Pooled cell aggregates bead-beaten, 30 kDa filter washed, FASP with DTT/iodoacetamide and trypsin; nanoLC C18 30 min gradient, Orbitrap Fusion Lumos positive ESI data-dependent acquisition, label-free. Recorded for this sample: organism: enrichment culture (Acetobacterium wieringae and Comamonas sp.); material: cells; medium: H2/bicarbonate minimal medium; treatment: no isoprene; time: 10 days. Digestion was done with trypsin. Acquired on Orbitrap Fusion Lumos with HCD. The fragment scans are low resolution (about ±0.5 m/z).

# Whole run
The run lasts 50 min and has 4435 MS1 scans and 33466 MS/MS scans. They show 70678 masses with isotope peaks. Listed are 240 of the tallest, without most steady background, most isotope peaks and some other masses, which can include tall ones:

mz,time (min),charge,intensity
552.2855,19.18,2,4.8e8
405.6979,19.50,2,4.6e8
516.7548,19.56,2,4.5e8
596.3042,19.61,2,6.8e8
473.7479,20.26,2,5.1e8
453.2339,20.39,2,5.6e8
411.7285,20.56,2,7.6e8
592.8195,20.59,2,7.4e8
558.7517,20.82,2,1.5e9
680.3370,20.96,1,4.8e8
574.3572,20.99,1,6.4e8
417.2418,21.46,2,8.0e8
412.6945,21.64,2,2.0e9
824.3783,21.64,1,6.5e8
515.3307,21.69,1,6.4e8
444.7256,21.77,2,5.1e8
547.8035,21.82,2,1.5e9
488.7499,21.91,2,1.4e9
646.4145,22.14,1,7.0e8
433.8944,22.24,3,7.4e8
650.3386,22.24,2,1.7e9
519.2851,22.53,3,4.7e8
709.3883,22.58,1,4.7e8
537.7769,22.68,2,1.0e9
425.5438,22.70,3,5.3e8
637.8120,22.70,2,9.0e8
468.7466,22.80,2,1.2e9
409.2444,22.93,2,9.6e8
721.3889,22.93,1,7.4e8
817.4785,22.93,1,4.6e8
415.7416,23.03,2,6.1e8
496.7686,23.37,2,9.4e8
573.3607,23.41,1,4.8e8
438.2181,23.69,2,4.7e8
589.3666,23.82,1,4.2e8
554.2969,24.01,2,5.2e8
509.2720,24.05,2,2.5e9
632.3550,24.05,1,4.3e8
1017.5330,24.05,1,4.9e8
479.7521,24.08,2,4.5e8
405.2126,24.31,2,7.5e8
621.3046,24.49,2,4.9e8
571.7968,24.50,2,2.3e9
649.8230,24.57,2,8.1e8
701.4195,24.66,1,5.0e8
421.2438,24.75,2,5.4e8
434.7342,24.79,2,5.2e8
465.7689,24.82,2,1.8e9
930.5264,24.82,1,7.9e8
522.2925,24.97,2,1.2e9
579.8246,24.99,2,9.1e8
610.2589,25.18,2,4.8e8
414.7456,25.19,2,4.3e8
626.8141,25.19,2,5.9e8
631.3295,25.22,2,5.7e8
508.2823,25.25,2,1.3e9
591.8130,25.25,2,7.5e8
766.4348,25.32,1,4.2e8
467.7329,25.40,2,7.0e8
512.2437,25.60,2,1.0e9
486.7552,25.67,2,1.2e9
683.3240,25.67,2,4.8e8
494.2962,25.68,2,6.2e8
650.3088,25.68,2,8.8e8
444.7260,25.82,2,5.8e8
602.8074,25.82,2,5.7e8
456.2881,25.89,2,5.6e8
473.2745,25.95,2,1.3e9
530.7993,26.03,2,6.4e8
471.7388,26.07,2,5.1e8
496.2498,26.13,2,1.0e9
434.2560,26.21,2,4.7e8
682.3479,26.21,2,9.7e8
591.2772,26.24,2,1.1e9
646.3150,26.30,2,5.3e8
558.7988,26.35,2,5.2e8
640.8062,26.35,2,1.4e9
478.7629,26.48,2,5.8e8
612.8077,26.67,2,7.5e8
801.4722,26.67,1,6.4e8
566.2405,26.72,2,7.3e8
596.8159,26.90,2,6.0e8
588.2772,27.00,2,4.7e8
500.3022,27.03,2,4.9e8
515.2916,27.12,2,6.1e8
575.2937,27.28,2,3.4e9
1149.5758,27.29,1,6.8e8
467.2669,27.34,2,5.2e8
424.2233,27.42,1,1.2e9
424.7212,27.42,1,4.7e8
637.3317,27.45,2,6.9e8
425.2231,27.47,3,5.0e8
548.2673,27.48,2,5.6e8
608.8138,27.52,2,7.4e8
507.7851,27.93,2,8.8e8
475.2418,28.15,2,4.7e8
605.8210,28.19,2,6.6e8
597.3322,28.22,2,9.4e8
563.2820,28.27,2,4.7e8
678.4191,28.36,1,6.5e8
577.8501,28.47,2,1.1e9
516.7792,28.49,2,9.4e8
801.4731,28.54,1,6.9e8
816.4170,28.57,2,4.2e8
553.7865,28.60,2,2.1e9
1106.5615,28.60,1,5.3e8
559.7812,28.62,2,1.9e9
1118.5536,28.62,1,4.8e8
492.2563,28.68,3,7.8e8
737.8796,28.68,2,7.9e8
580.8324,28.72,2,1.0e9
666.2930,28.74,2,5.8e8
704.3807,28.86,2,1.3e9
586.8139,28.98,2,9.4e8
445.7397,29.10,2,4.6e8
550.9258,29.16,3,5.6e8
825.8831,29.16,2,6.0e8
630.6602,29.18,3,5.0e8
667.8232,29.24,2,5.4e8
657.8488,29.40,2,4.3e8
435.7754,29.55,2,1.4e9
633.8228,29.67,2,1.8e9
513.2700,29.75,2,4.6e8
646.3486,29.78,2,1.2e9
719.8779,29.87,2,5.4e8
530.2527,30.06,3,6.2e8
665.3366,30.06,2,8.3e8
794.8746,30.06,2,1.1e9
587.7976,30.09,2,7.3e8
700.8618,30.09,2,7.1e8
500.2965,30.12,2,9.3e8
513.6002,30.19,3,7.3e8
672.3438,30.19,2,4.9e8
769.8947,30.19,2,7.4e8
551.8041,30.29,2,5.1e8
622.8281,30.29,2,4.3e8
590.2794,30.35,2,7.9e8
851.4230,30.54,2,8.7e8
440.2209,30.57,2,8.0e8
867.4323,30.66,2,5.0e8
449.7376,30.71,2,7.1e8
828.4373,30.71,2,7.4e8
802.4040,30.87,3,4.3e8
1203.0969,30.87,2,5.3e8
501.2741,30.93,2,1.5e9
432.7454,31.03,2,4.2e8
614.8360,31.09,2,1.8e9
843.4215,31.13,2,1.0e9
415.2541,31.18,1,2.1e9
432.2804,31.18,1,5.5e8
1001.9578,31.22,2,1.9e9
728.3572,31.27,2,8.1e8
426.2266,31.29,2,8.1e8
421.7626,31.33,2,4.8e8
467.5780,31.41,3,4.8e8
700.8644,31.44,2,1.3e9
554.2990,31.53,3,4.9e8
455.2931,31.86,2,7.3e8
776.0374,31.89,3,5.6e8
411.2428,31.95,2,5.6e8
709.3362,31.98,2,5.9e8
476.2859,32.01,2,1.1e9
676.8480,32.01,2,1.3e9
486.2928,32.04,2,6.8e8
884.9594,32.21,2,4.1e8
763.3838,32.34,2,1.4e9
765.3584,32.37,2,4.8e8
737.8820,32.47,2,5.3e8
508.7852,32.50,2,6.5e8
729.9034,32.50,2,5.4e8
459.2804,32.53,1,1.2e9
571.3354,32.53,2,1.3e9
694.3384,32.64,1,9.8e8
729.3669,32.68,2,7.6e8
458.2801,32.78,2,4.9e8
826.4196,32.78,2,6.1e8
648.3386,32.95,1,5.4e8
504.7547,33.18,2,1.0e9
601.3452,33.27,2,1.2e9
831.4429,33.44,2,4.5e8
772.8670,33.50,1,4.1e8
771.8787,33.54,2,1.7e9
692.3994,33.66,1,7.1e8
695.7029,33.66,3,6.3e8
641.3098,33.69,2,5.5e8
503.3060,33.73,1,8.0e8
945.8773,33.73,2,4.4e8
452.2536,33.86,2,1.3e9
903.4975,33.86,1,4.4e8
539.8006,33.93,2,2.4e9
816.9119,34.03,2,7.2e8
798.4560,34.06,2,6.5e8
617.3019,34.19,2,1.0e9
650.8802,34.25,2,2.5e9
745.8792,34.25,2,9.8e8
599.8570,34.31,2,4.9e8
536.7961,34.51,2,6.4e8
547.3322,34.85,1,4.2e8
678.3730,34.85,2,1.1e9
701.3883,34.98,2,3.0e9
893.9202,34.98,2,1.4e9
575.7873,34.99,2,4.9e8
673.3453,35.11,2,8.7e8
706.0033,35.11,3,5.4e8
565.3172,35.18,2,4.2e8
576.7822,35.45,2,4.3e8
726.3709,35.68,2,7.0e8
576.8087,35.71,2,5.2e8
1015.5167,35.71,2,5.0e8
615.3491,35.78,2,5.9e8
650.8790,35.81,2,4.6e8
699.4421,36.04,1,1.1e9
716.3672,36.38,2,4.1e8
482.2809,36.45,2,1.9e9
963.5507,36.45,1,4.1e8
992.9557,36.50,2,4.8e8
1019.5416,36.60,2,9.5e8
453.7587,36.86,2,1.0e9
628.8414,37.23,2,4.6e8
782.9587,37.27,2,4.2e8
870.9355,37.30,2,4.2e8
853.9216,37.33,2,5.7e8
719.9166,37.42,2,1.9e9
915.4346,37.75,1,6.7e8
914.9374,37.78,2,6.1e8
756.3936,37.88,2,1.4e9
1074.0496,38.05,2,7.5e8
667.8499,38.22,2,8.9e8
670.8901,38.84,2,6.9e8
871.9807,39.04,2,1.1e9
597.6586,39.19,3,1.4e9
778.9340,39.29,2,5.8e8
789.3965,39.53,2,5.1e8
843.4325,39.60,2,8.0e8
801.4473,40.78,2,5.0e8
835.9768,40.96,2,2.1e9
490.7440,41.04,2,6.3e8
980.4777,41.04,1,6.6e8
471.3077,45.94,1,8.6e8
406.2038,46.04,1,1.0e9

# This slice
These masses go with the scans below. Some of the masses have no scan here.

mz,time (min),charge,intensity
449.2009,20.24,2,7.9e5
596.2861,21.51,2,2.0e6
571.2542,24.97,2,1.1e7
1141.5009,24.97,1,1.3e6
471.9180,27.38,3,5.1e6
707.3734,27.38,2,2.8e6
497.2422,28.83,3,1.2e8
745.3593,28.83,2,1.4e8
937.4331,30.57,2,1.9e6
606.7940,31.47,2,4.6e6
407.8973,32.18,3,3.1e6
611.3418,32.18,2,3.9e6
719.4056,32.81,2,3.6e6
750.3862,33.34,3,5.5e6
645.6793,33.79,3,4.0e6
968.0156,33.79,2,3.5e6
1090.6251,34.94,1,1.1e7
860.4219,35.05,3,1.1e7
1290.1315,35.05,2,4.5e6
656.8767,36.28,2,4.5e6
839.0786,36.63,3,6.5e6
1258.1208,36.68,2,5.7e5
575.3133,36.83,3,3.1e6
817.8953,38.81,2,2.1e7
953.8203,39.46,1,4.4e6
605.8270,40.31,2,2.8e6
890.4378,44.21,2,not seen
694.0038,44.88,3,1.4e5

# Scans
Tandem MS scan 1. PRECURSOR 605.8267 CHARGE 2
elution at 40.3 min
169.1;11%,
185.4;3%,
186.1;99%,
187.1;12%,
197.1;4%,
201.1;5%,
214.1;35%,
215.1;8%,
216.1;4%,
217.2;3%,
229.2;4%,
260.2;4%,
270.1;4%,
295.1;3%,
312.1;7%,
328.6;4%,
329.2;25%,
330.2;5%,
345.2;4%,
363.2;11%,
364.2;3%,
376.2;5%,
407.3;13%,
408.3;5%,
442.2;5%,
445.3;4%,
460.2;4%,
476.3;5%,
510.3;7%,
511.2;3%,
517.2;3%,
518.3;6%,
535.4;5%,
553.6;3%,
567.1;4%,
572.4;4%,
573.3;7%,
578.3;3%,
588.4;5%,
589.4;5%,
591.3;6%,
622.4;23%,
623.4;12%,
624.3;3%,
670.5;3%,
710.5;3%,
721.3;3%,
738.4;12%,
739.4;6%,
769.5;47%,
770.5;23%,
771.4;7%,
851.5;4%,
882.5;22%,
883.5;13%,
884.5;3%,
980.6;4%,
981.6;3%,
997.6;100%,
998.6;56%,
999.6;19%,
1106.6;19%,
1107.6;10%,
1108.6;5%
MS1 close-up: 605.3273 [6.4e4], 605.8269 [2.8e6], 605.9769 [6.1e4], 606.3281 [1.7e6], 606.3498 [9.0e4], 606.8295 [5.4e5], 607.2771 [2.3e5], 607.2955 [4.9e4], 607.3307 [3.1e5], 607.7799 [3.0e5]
Best candidate: NVDIFSQFIK
Reliability: 0.99
Peak labels:
186.1 → a(2)
197.1 → b(2)-NH3
214.1 → b(2)
260.2 → y(2)
312.1 → b(3)-NH3
329.2 → b(3)
407.3 → y(3)
408.3 → y(3)+i
442.2 → b(4)
518.3 → y(4)-NH3
535.4 → y(4)
572.4 → b(5)-NH3
589.4 → b(5)
622.4 → y(5)
623.4 → y(5)+i
769.5 → y(6)
770.5 → y(6)+i
882.5 → y(7)
883.5 → y(7)+i
980.6 → y(8)-NH3
981.6 → y(8)-NH3+i
997.6 → y(8)
998.6 → y(8)+i

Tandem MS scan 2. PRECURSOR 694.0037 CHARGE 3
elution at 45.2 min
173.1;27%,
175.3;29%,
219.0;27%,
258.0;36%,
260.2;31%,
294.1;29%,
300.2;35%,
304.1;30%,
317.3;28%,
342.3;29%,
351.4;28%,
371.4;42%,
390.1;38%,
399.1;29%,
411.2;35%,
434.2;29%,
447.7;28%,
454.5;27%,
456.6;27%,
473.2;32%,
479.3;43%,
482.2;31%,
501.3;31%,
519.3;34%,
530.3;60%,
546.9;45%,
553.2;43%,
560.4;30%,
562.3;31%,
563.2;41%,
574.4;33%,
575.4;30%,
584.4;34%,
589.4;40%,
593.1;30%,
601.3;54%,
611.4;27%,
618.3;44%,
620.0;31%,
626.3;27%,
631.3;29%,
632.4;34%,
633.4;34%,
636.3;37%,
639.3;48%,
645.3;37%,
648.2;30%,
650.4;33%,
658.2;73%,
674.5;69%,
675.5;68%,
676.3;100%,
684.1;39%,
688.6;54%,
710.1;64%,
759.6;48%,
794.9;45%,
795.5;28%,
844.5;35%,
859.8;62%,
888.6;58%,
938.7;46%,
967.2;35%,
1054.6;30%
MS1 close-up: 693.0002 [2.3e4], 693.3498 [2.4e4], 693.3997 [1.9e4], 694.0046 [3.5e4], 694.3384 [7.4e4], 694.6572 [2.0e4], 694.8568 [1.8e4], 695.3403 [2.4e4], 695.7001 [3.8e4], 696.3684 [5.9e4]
Best candidate: FGTGEAVAFENIDKAPEER
Reliability: 0.99
Peak labels:
175.3 → y(1)
304.1 → y(2)
530.3 → y(4)
562.3 → b(11)^2
563.2 → b(6)
601.3 → y(5)
626.3 → y(17)^3
674.5 → y(11)^2
676.3 → b(13)^2
710.1 → y(12)^2
759.6 → y(13)^2
794.9 → y(14)^2
844.5 → y(7)
859.8 → y(15)^2
938.7 → y(17)^2
967.2 → y(18)^2
1054.6 → y(9)-NH3

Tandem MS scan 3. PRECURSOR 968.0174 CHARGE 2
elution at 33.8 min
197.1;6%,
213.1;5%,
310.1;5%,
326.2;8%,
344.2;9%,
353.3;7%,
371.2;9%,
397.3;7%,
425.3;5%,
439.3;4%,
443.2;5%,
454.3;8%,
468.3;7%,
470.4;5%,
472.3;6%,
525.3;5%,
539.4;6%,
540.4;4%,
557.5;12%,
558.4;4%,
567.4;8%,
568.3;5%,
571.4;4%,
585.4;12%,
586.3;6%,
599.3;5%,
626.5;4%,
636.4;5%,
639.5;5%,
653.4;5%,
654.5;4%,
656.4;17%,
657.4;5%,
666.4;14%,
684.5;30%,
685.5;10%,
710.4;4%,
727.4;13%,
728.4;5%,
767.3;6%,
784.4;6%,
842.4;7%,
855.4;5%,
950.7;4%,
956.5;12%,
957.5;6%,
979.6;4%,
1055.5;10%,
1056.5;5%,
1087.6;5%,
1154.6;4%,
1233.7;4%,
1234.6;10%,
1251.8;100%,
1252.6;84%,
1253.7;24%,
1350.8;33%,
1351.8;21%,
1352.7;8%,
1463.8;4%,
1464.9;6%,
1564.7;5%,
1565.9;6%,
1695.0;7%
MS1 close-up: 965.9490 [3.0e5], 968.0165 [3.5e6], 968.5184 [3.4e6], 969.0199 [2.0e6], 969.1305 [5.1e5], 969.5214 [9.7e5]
Best candidate: KLETIVPVVNDQMASYK
Reliability: 0.99
Peak labels:
310.1 → y(2)
353.3 → b(3)-H2O
371.2 → b(3)
397.3 → y(3)
454.3 → b(4)-H2O
468.3 → y(4)
472.3 → b(4)
557.5 → a(5)
567.4 → b(5)-H2O
585.4 → b(5)
586.3 → b(5)+i
599.3 → y(5)
626.5 → y(11)^2
656.4 → a(6)
666.4 → b(6)-H2O
684.5 → b(6)
685.5 → b(6)+i
710.4 → y(6)-NH3
727.4 → y(6)
728.4 → y(6)+i
842.4 → y(7)
956.5 → y(8)
957.5 → y(8)+i
979.6 → b(9)
1055.5 → y(9)
1056.5 → y(9)+i
1154.6 → y(10)
1233.7 → y(11)-H2O
1234.6 → y(11)-NH3
1251.8 → y(11)
1252.6 → y(11)+i
1350.8 → y(12)
1351.8 → y(12)+i
1463.8 → y(13)
1564.7 → y(14)

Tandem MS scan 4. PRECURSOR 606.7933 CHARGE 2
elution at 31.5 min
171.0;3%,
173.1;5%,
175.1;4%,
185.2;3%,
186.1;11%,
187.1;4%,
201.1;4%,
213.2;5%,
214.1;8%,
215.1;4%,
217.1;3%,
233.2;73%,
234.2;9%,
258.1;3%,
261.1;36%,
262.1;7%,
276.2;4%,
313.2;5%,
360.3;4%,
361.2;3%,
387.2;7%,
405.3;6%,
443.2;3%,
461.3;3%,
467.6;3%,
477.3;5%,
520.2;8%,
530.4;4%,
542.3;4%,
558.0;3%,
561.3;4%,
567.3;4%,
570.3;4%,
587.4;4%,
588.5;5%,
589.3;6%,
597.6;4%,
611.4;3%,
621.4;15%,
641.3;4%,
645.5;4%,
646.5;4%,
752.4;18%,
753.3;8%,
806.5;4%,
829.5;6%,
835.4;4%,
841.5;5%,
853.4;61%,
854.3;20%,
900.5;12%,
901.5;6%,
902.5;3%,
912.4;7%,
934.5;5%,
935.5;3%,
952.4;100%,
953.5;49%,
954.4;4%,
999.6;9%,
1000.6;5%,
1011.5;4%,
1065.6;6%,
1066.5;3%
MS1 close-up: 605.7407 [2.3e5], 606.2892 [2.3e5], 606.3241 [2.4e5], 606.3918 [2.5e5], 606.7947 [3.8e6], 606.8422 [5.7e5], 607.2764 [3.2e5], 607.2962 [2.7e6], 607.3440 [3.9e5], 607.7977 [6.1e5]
Best candidate: FIVTMTDEEK
Reliability: 0.99
Peak labels:
233.2 → a(2)
258.1 → y(2)-H2O
261.1 → b(2)
276.2 → y(2)
360.3 → b(3)
387.2 → y(3)-H2O
405.3 → y(3)
443.2 → b(4)-H2O
461.3 → b(4)
520.2 → y(4)
621.4 → y(5)
752.4 → y(6)
753.3 → y(6)+i
835.4 → y(7)-H2O
853.4 → y(7)
854.3 → y(7)+i
934.5 → y(8)-H2O
952.4 → y(8)
953.5 → y(8)+i
1065.6 → y(9)
1066.5 → b(9)

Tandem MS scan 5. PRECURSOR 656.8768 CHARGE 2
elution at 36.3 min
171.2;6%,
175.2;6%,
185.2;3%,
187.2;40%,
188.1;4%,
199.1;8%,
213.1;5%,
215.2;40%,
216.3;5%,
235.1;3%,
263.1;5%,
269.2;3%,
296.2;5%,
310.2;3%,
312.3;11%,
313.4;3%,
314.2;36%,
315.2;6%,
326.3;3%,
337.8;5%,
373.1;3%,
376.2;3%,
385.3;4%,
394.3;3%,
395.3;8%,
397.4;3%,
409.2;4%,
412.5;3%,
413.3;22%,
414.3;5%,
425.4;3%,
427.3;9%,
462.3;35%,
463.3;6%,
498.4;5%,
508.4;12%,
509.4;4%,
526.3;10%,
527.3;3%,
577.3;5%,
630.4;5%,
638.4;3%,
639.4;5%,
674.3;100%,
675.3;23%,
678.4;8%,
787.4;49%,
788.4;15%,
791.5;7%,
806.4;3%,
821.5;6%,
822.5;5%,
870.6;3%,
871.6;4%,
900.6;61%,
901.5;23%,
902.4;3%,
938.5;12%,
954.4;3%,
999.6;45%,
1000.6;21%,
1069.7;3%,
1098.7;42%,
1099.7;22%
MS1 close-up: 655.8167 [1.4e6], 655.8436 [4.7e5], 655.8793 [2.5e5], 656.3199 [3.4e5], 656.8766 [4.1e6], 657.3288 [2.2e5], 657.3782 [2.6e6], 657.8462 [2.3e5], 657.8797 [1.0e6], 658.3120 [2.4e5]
Best candidate: TIVVLLPDTGER
Reliability: 0.99
Peak labels:
175.2 → y(1)
187.2 → a(2)
215.2 → b(2)
296.2 → b(3)-H2O
314.2 → b(3)
337.8 → y(6)^2
394.3 → y(7)^2
395.3 → b(4)-H2O
413.3 → b(4)
414.3 → b(4)+i
462.3 → y(4)
463.3 → y(4)+i
498.4 → a(5)
508.4 → b(5)-H2O
526.3 → b(5)
527.3 → b(5)+i
577.3 → y(5)
639.4 → b(6)
674.3 → y(6)
675.3 → y(6)+i
787.4 → y(7)
788.4 → y(7)+i
900.6 → y(8)
901.5 → y(8)+i
999.6 → y(9)
1000.6 → y(9)+i
1098.7 → y(10)
1099.7 → y(10)+i

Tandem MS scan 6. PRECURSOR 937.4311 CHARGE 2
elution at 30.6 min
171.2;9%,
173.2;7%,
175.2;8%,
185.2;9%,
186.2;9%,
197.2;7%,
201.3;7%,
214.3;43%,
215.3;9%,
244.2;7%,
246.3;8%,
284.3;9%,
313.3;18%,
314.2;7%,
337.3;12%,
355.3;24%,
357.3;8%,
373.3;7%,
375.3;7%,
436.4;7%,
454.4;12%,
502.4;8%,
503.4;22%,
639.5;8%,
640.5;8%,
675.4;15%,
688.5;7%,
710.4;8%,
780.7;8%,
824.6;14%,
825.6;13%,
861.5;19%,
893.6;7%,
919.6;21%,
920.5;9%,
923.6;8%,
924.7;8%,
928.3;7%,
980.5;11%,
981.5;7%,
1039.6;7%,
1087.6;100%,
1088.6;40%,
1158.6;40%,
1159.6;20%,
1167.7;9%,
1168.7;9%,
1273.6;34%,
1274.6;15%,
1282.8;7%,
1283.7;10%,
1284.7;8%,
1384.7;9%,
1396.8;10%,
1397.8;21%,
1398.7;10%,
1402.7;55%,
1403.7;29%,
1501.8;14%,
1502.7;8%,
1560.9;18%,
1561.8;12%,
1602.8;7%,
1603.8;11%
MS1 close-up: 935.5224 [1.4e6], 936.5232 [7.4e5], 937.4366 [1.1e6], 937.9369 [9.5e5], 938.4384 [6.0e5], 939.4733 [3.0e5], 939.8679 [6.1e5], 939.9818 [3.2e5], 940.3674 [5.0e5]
Best candidate: AVTTVEDAPEWGDQEAR
Reliability: 0.99
Peak labels:
171.2 → b(2)
175.2 → y(1)
244.2 → a(3)
246.3 → y(2)
355.3 → b(4)-H2O
357.3 → y(3)-H2O
373.3 → b(4)
375.3 → y(3)
454.4 → b(5)-H2O
503.4 → y(4)
675.4 → y(6)
688.5 → a(7)
861.5 → y(7)
1087.6 → y(9)
1088.6 → y(9)+i
1158.6 → y(10)
1159.6 → y(10)+i
1273.6 → y(11)
1274.6 → y(11)+i
1384.7 → y(12)-H2O
1402.7 → y(12)
1403.7 → y(12)+i
1501.8 → y(13)
1502.7 → y(13)+i
1602.8 → y(14)

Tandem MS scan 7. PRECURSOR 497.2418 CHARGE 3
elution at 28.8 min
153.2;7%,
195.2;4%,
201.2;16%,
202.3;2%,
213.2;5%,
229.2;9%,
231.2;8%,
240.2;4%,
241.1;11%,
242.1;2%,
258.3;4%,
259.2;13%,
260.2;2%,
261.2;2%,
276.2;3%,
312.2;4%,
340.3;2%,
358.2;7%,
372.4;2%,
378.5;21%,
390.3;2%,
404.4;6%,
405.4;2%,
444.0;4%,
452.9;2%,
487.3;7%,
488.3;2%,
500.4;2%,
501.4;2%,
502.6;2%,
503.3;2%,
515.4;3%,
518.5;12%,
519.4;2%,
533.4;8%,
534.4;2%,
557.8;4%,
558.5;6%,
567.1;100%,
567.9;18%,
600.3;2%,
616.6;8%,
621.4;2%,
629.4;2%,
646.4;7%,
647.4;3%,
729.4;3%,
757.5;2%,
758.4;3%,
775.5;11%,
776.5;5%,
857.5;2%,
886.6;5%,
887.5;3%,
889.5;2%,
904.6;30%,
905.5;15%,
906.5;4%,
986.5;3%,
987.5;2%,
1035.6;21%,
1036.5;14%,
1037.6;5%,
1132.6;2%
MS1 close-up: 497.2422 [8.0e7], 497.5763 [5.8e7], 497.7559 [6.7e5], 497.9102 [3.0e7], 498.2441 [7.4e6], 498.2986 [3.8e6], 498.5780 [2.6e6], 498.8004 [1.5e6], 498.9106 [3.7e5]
Best candidate: EEVPMEEIEKEK
Reliability: 0.99
Peak labels:
231.2 → a(2)
241.1 → b(2)-H2O
258.3 → y(2)-H2O
259.2 → b(2)
276.2 → y(2)
340.3 → b(3)-H2O
358.2 → b(3)
378.5 → y(9)^3
404.4 → y(3)
405.4 → y(3)+i
452.9 → y(7)^2
515.4 → y(4)-H2O
518.5 → y(8)^2
533.4 → y(4)
534.4 → y(4)+i
557.8 → y(9)-H2O^2
567.1 → y(9)^2
616.6 → y(10)^2
646.4 → y(5)
647.4 → y(5)+i
757.5 → y(6)-H2O
775.5 → y(6)
776.5 → y(6)+i
886.6 → y(7)-H2O
904.6 → y(7)
905.5 → y(7)+i
1035.6 → y(8)
1036.5 → y(8)+i
1132.6 → y(9)

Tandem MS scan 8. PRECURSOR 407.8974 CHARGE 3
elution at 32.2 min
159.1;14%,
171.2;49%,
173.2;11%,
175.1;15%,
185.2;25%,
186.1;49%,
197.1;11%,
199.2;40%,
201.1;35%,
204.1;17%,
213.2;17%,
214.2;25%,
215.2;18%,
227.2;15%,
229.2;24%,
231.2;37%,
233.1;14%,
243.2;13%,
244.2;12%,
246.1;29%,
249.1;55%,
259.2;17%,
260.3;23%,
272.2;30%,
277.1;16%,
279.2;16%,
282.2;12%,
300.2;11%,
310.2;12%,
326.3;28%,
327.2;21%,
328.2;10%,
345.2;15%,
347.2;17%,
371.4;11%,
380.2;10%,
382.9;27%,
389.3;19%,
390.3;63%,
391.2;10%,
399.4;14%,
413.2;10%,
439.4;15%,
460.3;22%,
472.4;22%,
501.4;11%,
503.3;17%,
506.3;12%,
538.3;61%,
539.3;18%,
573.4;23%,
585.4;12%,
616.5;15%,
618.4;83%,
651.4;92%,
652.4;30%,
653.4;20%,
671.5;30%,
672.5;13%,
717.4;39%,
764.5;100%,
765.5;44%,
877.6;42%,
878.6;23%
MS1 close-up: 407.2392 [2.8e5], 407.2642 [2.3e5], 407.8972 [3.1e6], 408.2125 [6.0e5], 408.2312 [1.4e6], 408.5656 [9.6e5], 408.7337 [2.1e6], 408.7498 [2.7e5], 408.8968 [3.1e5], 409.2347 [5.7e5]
Best candidate: MNVILLEHPR
Reliability: 0.99
Peak labels:
175.1 → y(1)
246.1 → b(2)
272.2 → y(2)
326.3 → y(5)^2 or y(8)^3
345.2 → b(3)
382.9 → y(6)^2
439.4 → y(7)^2
538.3 → y(4)
539.3 → y(4)+i
651.4 → y(5)
652.4 → y(5)+i
764.5 → y(6)
765.5 → y(6)+i
877.6 → y(7)
878.6 → y(7)+i

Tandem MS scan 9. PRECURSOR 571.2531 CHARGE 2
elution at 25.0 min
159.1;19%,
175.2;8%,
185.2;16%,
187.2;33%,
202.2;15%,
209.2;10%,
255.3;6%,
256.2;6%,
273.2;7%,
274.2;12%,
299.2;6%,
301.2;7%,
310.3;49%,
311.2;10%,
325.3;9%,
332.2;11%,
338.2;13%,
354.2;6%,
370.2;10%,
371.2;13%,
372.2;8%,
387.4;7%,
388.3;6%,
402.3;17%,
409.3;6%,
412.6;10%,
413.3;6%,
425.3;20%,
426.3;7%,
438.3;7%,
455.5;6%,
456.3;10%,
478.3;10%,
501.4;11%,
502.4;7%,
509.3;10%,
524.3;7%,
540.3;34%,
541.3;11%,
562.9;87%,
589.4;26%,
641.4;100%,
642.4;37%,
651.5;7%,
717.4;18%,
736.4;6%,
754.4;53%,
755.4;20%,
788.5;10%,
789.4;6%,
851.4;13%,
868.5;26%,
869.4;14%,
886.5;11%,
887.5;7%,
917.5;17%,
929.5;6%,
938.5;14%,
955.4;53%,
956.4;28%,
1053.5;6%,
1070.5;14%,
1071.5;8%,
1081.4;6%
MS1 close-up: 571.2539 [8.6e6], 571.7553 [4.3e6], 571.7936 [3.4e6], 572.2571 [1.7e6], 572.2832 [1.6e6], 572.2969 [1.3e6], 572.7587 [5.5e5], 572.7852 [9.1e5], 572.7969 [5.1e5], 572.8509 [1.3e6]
Best candidate: ADSNLTDDYK
Reliability: 0.99
Peak labels:
159.1 → a(2)
187.2 → b(2)
256.2 → b(3)-H2O
274.2 → b(3)
310.3 → y(2)
370.2 → b(4)-H2O
371.2 → b(4)-NH3
388.3 → b(4)
425.3 → y(3)
426.3 → y(3)+i
478.3 → y(8)^2
501.4 → b(5)
540.3 → y(4)
541.3 → y(4)+i
641.4 → y(5)
642.4 → y(5)+i
717.4 → b(7)
736.4 → y(6)-H2O
754.4 → y(6)
755.4 → y(6)+i
851.4 → y(7)-NH3
868.5 → y(7)
869.4 → y(7)+i
938.5 → y(8)-NH3
955.4 → y(8)
956.4 → y(8)+i
1053.5 → y(9)-NH3
1070.5 → y(9)
1071.5 → y(9)+i

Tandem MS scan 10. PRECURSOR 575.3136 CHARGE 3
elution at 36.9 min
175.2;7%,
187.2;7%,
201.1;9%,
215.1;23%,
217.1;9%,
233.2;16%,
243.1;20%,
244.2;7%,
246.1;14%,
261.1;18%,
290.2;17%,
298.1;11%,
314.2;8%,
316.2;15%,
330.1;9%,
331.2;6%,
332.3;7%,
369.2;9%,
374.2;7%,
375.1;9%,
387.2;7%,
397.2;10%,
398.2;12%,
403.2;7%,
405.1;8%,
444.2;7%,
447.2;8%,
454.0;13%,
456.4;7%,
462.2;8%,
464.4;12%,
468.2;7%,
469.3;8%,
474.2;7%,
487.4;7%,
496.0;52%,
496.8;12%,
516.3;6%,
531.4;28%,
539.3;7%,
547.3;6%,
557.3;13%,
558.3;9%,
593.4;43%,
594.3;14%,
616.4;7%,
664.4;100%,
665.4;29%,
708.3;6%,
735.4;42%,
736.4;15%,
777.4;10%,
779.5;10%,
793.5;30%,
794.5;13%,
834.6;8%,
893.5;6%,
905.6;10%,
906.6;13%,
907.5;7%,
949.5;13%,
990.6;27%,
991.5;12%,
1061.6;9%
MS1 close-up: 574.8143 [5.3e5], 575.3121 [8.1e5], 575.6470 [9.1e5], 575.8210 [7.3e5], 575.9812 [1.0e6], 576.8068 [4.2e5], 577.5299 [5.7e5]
Best candidate: AAFIFIAPNADPAIHR
Reliability: 0.99
Peak labels:
175.2 → y(1)
290.2 → b(3)
403.2 → b(4)
447.2 → y(8)^2
464.4 → b(9)-H2O^2
496.0 → y(9)^2
531.4 → y(10)^2
557.3 → b(11)-H2O^2
593.4 → y(5)
594.3 → y(5)+i
708.3 → y(6)
779.5 → y(7)
893.5 → y(8)
990.6 → y(9)
991.5 → y(9)+i
1061.6 → y(10)

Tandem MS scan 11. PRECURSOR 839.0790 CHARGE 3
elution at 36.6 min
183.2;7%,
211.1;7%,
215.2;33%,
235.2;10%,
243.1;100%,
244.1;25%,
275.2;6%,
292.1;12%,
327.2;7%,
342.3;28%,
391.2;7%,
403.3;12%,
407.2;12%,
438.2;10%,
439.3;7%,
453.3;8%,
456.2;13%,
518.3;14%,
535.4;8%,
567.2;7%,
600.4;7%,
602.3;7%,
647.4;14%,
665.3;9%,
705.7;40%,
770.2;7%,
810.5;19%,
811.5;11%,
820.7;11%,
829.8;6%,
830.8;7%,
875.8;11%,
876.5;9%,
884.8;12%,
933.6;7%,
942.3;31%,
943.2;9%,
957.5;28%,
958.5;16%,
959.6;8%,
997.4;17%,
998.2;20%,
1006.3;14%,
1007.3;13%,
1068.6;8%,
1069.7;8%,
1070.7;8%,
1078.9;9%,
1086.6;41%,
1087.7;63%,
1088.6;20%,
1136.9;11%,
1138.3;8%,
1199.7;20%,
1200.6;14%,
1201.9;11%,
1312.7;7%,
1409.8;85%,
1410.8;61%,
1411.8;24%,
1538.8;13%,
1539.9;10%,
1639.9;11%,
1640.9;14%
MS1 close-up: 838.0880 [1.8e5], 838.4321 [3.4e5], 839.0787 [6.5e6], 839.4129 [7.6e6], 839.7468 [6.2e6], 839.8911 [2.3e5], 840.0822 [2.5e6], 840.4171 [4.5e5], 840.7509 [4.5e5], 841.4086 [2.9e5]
Best candidate: IEVYQDQTEPLIEFYEDKQK
Reliability: 0.99
Peak labels:
215.2 → a(2)
243.1 → b(2)
275.2 → y(2)
342.3 → b(3)
403.3 → y(3)
518.3 → y(4)
600.4 → y(9)^2
602.3 → b(10)^2
647.4 → y(5)
705.7 → y(11)^2
770.2 → y(12)^2
810.5 → y(6)
811.5 → y(6)+i
820.7 → y(13)^2
876.5 → b(7)
884.8 → y(14)^2
942.3 → y(15)^2
957.5 → y(7)
958.5 → y(7)+i
1006.3 → y(16)^2
1068.6 → y(8)-H2O
1086.6 → y(8)
1087.7 → y(17)^2
1199.7 → y(9)
1200.6 → y(9)+i
1201.9 → y(19)^2
1312.7 → y(10)
1409.8 → y(11)
1410.8 → y(11)+i
1538.8 → y(12)
1539.9 → y(12)+i
1639.9 → y(13)
1640.9 → y(13)+i

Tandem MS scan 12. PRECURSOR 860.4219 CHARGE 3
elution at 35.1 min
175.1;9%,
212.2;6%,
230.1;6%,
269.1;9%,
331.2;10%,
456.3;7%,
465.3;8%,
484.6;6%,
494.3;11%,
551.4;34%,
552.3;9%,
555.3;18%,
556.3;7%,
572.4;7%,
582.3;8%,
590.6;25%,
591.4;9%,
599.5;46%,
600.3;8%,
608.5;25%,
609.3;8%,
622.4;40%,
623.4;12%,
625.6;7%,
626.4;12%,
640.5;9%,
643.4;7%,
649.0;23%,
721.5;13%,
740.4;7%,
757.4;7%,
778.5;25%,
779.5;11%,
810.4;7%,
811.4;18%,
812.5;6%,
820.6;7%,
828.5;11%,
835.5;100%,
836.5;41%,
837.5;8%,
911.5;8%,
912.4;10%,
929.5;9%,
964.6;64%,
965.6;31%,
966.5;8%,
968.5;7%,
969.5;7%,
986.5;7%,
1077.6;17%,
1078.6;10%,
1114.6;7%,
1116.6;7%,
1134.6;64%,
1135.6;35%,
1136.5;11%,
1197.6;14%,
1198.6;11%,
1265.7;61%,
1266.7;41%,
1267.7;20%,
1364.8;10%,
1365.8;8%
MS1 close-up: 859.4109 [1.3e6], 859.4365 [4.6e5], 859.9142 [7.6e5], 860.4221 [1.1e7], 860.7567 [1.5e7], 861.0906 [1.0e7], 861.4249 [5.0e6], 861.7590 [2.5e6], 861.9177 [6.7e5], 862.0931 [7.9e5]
Best candidate: QTVNEANATGQTVMGLEGGVAGYGVR
Reliability: 0.99
Peak labels:
175.1 → y(1)
212.2 → b(2)-H2O
230.1 → b(2)
331.2 → y(3)
465.3 → b(9)^2
494.3 → y(4)
551.4 → y(5)
552.3 → y(5)+i
555.3 → b(5)-NH3
556.3 → b(5)-NH3+i
572.4 → b(5)
608.5 → b(12)^2
622.4 → y(6)
623.4 → y(6)+i
626.4 → b(6)-NH3
643.4 → b(6)
649.0 → b(13)-H2O^2
721.5 → y(7)
740.4 → b(7)-NH3
757.4 → b(7)
778.5 → y(8)
779.5 → y(8)+i
810.4 → b(8)-H2O
811.4 → b(8)-NH3
812.5 → b(8)-NH3+i
828.5 → b(8)
835.5 → y(9)
836.5 → y(9)+i
911.5 → b(9)-H2O
912.4 → b(9)-NH3 or y(19)^2
929.5 → b(9)
964.6 → y(10)
965.6 → y(10)+i
968.5 → b(10)-H2O
986.5 → b(10)
1077.6 → y(11)
1078.6 → y(11)+i
1114.6 → b(11)
1134.6 → y(12)
1135.6 → y(12)+i
1197.6 → b(12)-H2O
1265.7 → y(13)
1266.7 → y(13)+i
1364.8 → y(14)
1365.8 → y(14)+i

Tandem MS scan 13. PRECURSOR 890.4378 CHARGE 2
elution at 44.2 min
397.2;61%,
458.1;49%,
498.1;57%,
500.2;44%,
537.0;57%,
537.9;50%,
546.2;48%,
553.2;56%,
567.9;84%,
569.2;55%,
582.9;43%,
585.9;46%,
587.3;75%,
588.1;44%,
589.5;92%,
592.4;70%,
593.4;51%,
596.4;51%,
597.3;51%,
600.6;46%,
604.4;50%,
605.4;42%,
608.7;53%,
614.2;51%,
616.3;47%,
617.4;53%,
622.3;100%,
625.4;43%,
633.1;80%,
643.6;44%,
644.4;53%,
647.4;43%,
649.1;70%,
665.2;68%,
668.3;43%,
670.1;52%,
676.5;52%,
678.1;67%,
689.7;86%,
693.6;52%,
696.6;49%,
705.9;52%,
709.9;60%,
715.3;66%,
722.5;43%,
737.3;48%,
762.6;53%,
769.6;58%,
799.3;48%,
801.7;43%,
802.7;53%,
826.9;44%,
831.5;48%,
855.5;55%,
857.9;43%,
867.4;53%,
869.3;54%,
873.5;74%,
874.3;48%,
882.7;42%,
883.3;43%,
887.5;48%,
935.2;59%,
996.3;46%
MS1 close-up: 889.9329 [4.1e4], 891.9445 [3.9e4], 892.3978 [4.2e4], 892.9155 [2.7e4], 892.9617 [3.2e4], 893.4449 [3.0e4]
Best candidate: no peptide assigned

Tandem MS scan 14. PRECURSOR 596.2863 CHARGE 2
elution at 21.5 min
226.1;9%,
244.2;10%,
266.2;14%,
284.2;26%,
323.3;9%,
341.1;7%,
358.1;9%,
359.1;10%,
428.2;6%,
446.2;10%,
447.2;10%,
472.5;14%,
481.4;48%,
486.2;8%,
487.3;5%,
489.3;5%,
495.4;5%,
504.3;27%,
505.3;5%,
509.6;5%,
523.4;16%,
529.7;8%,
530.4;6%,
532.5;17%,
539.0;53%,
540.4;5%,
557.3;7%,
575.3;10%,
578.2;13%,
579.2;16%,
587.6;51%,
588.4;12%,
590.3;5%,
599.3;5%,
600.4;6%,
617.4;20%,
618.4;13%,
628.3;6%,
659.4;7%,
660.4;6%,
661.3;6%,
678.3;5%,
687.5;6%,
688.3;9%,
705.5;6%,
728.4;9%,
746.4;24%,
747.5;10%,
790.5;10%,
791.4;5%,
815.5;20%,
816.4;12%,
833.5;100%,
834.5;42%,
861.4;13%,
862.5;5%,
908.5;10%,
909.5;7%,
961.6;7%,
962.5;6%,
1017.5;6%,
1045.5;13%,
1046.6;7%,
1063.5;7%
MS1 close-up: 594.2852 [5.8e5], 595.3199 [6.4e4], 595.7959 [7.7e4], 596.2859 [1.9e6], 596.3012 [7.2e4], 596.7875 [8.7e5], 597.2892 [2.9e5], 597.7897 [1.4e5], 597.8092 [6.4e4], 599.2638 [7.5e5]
Best candidate: DDKSEIGYHK
Reliability: 0.99
Peak labels:
266.2 → y(2)-H2O
284.2 → y(2)
341.1 → b(3)-H2O
359.1 → b(3)
428.2 → b(4)-H2O
446.2 → b(4)
447.2 → y(3)
472.5 → y(8)-H2O^2
481.4 → y(8)^2
486.2 → y(4)-H2O
504.3 → y(4)
505.3 → y(4)+i
523.4 → b(9)^2
539.0 → y(9)^2
557.3 → b(5)-H2O
575.3 → b(5)
587.6 → precursor-H2O^2
599.3 → y(5)-H2O
600.4 → y(5)-NH3
617.4 → y(5)
688.3 → b(6)
728.4 → b(7)-NH3 or y(6)-H2O
746.4 → y(6)
747.5 → y(6)+i
833.5 → y(7)
834.5 → y(7)+i
908.5 → b(8)
909.5 → b(8)+i
961.6 → y(8)
1017.5 → a(9)
1045.5 → b(9)
1046.6 → b(9)+i

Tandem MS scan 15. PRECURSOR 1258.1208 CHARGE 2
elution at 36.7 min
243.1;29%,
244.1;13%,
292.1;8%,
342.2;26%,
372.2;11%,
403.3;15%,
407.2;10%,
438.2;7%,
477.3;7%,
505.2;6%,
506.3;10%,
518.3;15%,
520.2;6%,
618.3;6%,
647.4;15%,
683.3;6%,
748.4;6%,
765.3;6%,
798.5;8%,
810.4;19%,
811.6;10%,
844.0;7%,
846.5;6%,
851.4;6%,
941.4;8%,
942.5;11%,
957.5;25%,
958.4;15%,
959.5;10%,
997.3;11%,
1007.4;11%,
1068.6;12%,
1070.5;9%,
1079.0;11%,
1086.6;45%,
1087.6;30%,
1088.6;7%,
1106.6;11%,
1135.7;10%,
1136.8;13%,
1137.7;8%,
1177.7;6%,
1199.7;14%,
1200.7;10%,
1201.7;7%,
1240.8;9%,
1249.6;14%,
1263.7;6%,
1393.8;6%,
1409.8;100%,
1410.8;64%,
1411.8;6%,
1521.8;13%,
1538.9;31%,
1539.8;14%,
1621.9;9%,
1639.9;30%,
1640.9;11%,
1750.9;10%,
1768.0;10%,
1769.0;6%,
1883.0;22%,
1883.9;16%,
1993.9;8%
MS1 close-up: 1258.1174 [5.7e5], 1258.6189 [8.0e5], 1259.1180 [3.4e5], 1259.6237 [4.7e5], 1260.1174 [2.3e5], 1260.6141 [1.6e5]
Same neutral mass as scan 11, in a different charge state and at about the same time. Shared peaks include scan 11's y(5), y(6), y(7), y(8), y(9), y(11), y(12) and y(13).
Best candidate: IEVYQDQTEPLIEFYEDKQK
Reliability: 0.99
Peak labels:
243.1 → b(2)
342.2 → b(3)
403.3 → y(3)
477.3 → a(4)
505.2 → b(4)
518.3 → y(4)
647.4 → y(5)
748.4 → b(6)
810.4 → y(6)
811.6 → y(6)+i
957.5 → y(7)
958.4 → y(7)+i
997.3 → y(16)-H2O^2
1068.6 → y(8)-H2O
1086.6 → y(8)
1087.6 → y(8)+i
1106.6 → b(9)
1199.7 → y(9)
1200.7 → y(9)+i
1409.8 → y(11)
1410.8 → y(11)+i
1521.8 → y(12)-NH3
1538.9 → y(12)
1539.8 → y(12)+i
1621.9 → y(13)-H2O
1639.9 → y(13)
1640.9 → y(13)+i
1750.9 → y(14)-NH3
1768.0 → y(14)
1769.0 → y(14)+i
1883.0 → y(15)
1883.9 → y(15)+i
1993.9 → y(16)-NH3

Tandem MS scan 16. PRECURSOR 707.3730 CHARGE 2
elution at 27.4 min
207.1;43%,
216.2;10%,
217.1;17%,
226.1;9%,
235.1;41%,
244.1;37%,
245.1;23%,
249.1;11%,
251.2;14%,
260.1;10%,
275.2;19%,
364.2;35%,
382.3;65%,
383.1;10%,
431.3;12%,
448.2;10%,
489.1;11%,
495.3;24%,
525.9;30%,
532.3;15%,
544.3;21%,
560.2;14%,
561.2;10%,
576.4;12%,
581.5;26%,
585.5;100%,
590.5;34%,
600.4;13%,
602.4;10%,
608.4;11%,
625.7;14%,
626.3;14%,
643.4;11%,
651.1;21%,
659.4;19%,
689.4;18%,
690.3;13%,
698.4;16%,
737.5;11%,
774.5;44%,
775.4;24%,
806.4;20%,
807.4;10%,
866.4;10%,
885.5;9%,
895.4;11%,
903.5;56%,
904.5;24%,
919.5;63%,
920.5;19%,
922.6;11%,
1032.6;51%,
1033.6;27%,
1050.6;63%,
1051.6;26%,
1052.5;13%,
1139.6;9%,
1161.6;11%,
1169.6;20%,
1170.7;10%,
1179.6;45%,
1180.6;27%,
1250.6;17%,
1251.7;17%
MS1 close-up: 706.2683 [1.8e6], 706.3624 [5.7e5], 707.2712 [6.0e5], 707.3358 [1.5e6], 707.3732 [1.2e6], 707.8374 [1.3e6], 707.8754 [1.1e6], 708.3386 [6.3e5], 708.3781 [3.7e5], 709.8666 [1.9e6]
Best candidate: IMHLIEEASDKK
Reliability: 0.99
Peak labels:
217.1 → a(2)
245.1 → b(2)
275.2 → y(2)
364.2 → b(3)-H2O
382.3 → b(3)
383.1 → b(3)+i
495.3 → b(4)
585.5 → y(10)^2
590.5 → b(5)-H2O
608.4 → b(5)
651.1 → y(11)^2
659.4 → y(6)-H2O
698.4 → precursor-H2O^2
737.5 → b(6)
806.4 → y(7)
807.4 → y(7)+i
866.4 → b(7)
919.5 → y(8)
920.5 → y(8)+i
1032.6 → y(9)
1033.6 → y(9)+i
1139.6 → b(10)
1169.6 → y(10)
1170.7 → y(10)+i
1250.6 → b(11)-NH3

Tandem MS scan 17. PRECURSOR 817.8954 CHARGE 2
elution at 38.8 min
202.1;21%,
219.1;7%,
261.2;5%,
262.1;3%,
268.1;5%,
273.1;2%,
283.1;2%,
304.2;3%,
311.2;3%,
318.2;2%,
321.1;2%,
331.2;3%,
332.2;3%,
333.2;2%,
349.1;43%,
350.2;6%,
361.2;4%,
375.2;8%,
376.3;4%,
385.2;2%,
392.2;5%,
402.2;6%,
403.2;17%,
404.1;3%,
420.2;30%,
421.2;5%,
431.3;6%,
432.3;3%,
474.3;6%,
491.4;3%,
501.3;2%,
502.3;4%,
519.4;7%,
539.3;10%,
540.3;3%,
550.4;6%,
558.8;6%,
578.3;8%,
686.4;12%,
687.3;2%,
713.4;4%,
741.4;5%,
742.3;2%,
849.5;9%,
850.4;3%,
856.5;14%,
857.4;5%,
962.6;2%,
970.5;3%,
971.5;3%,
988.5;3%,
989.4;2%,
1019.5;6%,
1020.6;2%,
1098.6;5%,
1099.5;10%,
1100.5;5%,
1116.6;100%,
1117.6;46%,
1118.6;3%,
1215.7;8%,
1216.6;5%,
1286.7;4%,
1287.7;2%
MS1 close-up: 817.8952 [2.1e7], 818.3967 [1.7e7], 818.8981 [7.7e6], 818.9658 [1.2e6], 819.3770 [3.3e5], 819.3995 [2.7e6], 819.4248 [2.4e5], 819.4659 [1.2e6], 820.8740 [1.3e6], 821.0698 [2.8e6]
Best candidate: SNFAVPGLYFYDNK
Reliability: 0.99
Peak labels:
202.1 → b(2)
261.2 → y(2)
321.1 → a(3)
331.2 → b(3)-H2O
349.1 → b(3)
350.2 → b(3)+i
376.3 → y(3)
392.2 → a(4)
402.2 → b(4)-H2O
403.2 → b(4)-NH3
404.1 → b(4)-NH3+i
420.2 → b(4)
421.2 → b(4)+i
491.4 → a(5)
501.3 → b(5)-H2O
502.3 → b(5)-NH3
519.4 → b(5)
539.3 → y(4)
540.3 → y(4)+i
558.8 → y(9)^2
686.4 → y(5)
687.3 → y(5)+i
849.5 → y(6)
850.4 → y(6)+i
962.6 → y(7)
1019.5 → y(8)
1020.6 → y(8)+i
1098.6 → y(9)-H2O
1099.5 → y(9)-NH3
1100.5 → y(9)-NH3+i
1116.6 → y(9)
1117.6 → y(9)+i
1215.7 → y(10)
1216.6 → y(10)+i
1286.7 → y(11)
1287.7 → y(11)+i

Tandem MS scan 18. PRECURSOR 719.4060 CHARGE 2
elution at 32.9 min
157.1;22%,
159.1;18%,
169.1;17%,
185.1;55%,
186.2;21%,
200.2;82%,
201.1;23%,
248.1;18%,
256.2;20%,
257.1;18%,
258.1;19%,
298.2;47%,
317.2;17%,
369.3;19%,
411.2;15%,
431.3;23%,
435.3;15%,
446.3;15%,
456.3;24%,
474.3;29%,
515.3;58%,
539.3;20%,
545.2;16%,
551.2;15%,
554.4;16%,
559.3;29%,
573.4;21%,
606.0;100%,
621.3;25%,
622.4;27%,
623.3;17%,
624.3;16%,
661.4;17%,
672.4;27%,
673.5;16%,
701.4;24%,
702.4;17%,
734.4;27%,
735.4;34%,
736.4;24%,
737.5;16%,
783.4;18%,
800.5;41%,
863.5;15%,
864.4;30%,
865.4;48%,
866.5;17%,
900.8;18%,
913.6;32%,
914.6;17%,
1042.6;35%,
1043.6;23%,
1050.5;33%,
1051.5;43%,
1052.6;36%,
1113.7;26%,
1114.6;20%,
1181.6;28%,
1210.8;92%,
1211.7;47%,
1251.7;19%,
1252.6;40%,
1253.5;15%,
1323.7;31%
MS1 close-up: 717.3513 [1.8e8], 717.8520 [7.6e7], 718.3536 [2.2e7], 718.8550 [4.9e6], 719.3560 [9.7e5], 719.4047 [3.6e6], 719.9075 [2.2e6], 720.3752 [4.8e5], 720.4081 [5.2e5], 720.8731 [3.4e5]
Best candidate: NIPAEIQIQGNIK
Reliability: 0.99
Peak labels:
200.2 → a(2)
431.3 → y(4)
559.3 → y(5)
606.0 → y(11)^2
621.3 → b(6)-NH3
672.4 → y(6)
783.4 → y(7)-NH3
800.5 → y(7)
913.6 → y(8)
914.6 → y(8)+i
1042.6 → y(9)
1043.6 → y(9)+i
1113.7 → y(10)
1114.6 → y(10)+i
1210.8 → y(11)
1211.7 → y(11)+i
1323.7 → y(12)

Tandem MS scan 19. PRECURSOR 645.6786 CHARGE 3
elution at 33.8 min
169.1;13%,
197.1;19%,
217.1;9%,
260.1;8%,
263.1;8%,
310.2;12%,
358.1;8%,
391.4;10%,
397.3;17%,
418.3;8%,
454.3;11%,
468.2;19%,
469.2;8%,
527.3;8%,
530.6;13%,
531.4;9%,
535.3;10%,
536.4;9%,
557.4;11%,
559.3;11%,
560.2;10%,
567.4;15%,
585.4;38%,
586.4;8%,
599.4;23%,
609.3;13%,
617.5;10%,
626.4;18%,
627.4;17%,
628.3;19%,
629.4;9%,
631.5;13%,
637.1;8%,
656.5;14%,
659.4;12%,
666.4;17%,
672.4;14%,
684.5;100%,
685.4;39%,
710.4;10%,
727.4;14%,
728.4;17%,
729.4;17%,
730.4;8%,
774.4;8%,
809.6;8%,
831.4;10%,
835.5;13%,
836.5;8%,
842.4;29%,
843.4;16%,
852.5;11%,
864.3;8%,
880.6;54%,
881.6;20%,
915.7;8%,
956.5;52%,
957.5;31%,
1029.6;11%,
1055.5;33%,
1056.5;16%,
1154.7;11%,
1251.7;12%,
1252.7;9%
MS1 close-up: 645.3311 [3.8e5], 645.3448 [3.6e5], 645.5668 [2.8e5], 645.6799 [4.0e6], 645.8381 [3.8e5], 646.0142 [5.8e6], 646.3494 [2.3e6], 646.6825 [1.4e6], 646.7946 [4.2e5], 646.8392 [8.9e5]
The same neutral mass as scan 3, at another charge and at about the same time. Recurring here: that scan's y(5), y(6), y(7), y(8), y(9), y(10), y(11) and y(11)^2.
Best candidate: KLETIVPVVNDQMASYK
Reliability: 0.99
Peak labels:
310.2 → y(2)
391.4 → b(7)^2
397.3 → y(3)
454.3 → b(4)-H2O
468.2 → y(4)
469.2 → y(4)+i
557.4 → a(5)
567.4 → b(5)-H2O
585.4 → b(5)
586.4 → b(5)+i
599.4 → y(5)
617.5 → y(11)-H2O^2
626.4 → y(11)^2
656.5 → a(6)
684.5 → b(6)
685.4 → b(6)+i
710.4 → y(6)-NH3
727.4 → y(6)
842.4 → y(7)
843.4 → y(7)+i
880.6 → b(8)
881.6 → b(8)+i
956.5 → y(8)
957.5 → y(8)+i
1055.5 → y(9)
1056.5 → y(9)+i
1154.7 → y(10)
1251.7 → y(11)
1252.7 → y(11)+i

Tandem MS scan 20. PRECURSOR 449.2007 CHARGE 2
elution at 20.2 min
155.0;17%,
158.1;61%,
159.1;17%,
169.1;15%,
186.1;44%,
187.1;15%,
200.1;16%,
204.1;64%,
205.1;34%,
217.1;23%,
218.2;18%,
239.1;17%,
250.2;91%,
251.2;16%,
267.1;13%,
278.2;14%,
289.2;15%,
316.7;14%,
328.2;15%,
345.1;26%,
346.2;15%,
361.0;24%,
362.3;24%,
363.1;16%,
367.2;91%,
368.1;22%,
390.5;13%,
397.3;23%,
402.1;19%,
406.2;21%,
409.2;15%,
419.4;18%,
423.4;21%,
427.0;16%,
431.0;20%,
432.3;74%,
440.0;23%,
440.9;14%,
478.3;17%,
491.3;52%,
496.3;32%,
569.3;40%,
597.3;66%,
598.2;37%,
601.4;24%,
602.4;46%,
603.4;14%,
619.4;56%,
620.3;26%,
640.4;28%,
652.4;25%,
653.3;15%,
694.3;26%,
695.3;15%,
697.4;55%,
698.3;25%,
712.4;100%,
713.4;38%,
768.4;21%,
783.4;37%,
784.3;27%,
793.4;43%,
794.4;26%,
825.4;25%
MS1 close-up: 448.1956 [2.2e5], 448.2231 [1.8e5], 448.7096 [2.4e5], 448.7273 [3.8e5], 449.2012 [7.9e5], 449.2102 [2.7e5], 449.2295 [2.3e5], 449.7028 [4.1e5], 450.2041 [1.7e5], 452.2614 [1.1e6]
Best candidate: NADTEYGK
Reliability: 0.99
Peak labels:
158.1 → a(2)
169.1 → b(2)-NH3
186.1 → b(2)
204.1 → y(2)
367.2 → y(3)
368.1 → y(3)+i
402.1 → b(4)
478.3 → y(4)-H2O
496.3 → y(4)
597.3 → y(5)
694.3 → b(6) or y(6)-H2O
712.4 → y(6)
713.4 → y(6)+i
783.4 → y(7)

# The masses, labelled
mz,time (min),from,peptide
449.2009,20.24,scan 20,NADTEYGK
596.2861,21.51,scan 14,DDKSEIGYHK
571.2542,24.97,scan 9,ADSNLTDDYK
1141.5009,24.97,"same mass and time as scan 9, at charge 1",ADSNLTDDYK
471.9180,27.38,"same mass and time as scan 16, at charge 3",IMHLIEEASDKK
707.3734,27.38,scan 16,IMHLIEEASDKK
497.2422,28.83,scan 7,EEVPMEEIEKEK
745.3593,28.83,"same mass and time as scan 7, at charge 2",EEVPMEEIEKEK
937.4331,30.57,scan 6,AVTTVEDAPEWGDQEAR
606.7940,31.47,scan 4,FIVTMTDEEK
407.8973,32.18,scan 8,MNVILLEHPR
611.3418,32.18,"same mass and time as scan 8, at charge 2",MNVILLEHPR
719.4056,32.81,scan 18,NIPAEIQIQGNIK
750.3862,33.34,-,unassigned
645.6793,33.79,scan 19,KLETIVPVVNDQMASYK
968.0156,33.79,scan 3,KLETIVPVVNDQMASYK
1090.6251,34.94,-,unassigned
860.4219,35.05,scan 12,QTVNEANATGQTVMGLEGGVAGYGVR
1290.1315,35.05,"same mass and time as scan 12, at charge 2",QTVNEANATGQTVMGLEGGVAGYGVR
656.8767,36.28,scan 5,TIVVLLPDTGER
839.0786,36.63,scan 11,IEVYQDQTEPLIEFYEDKQK
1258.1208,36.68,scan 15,IEVYQDQTEPLIEFYEDKQK
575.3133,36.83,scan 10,AAFIFIAPNADPAIHR
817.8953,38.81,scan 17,SNFAVPGLYFYDNK
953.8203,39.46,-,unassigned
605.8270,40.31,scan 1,NVDIFSQFIK
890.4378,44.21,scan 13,unassigned
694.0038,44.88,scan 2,FGTGEAVAFENIDKAPEER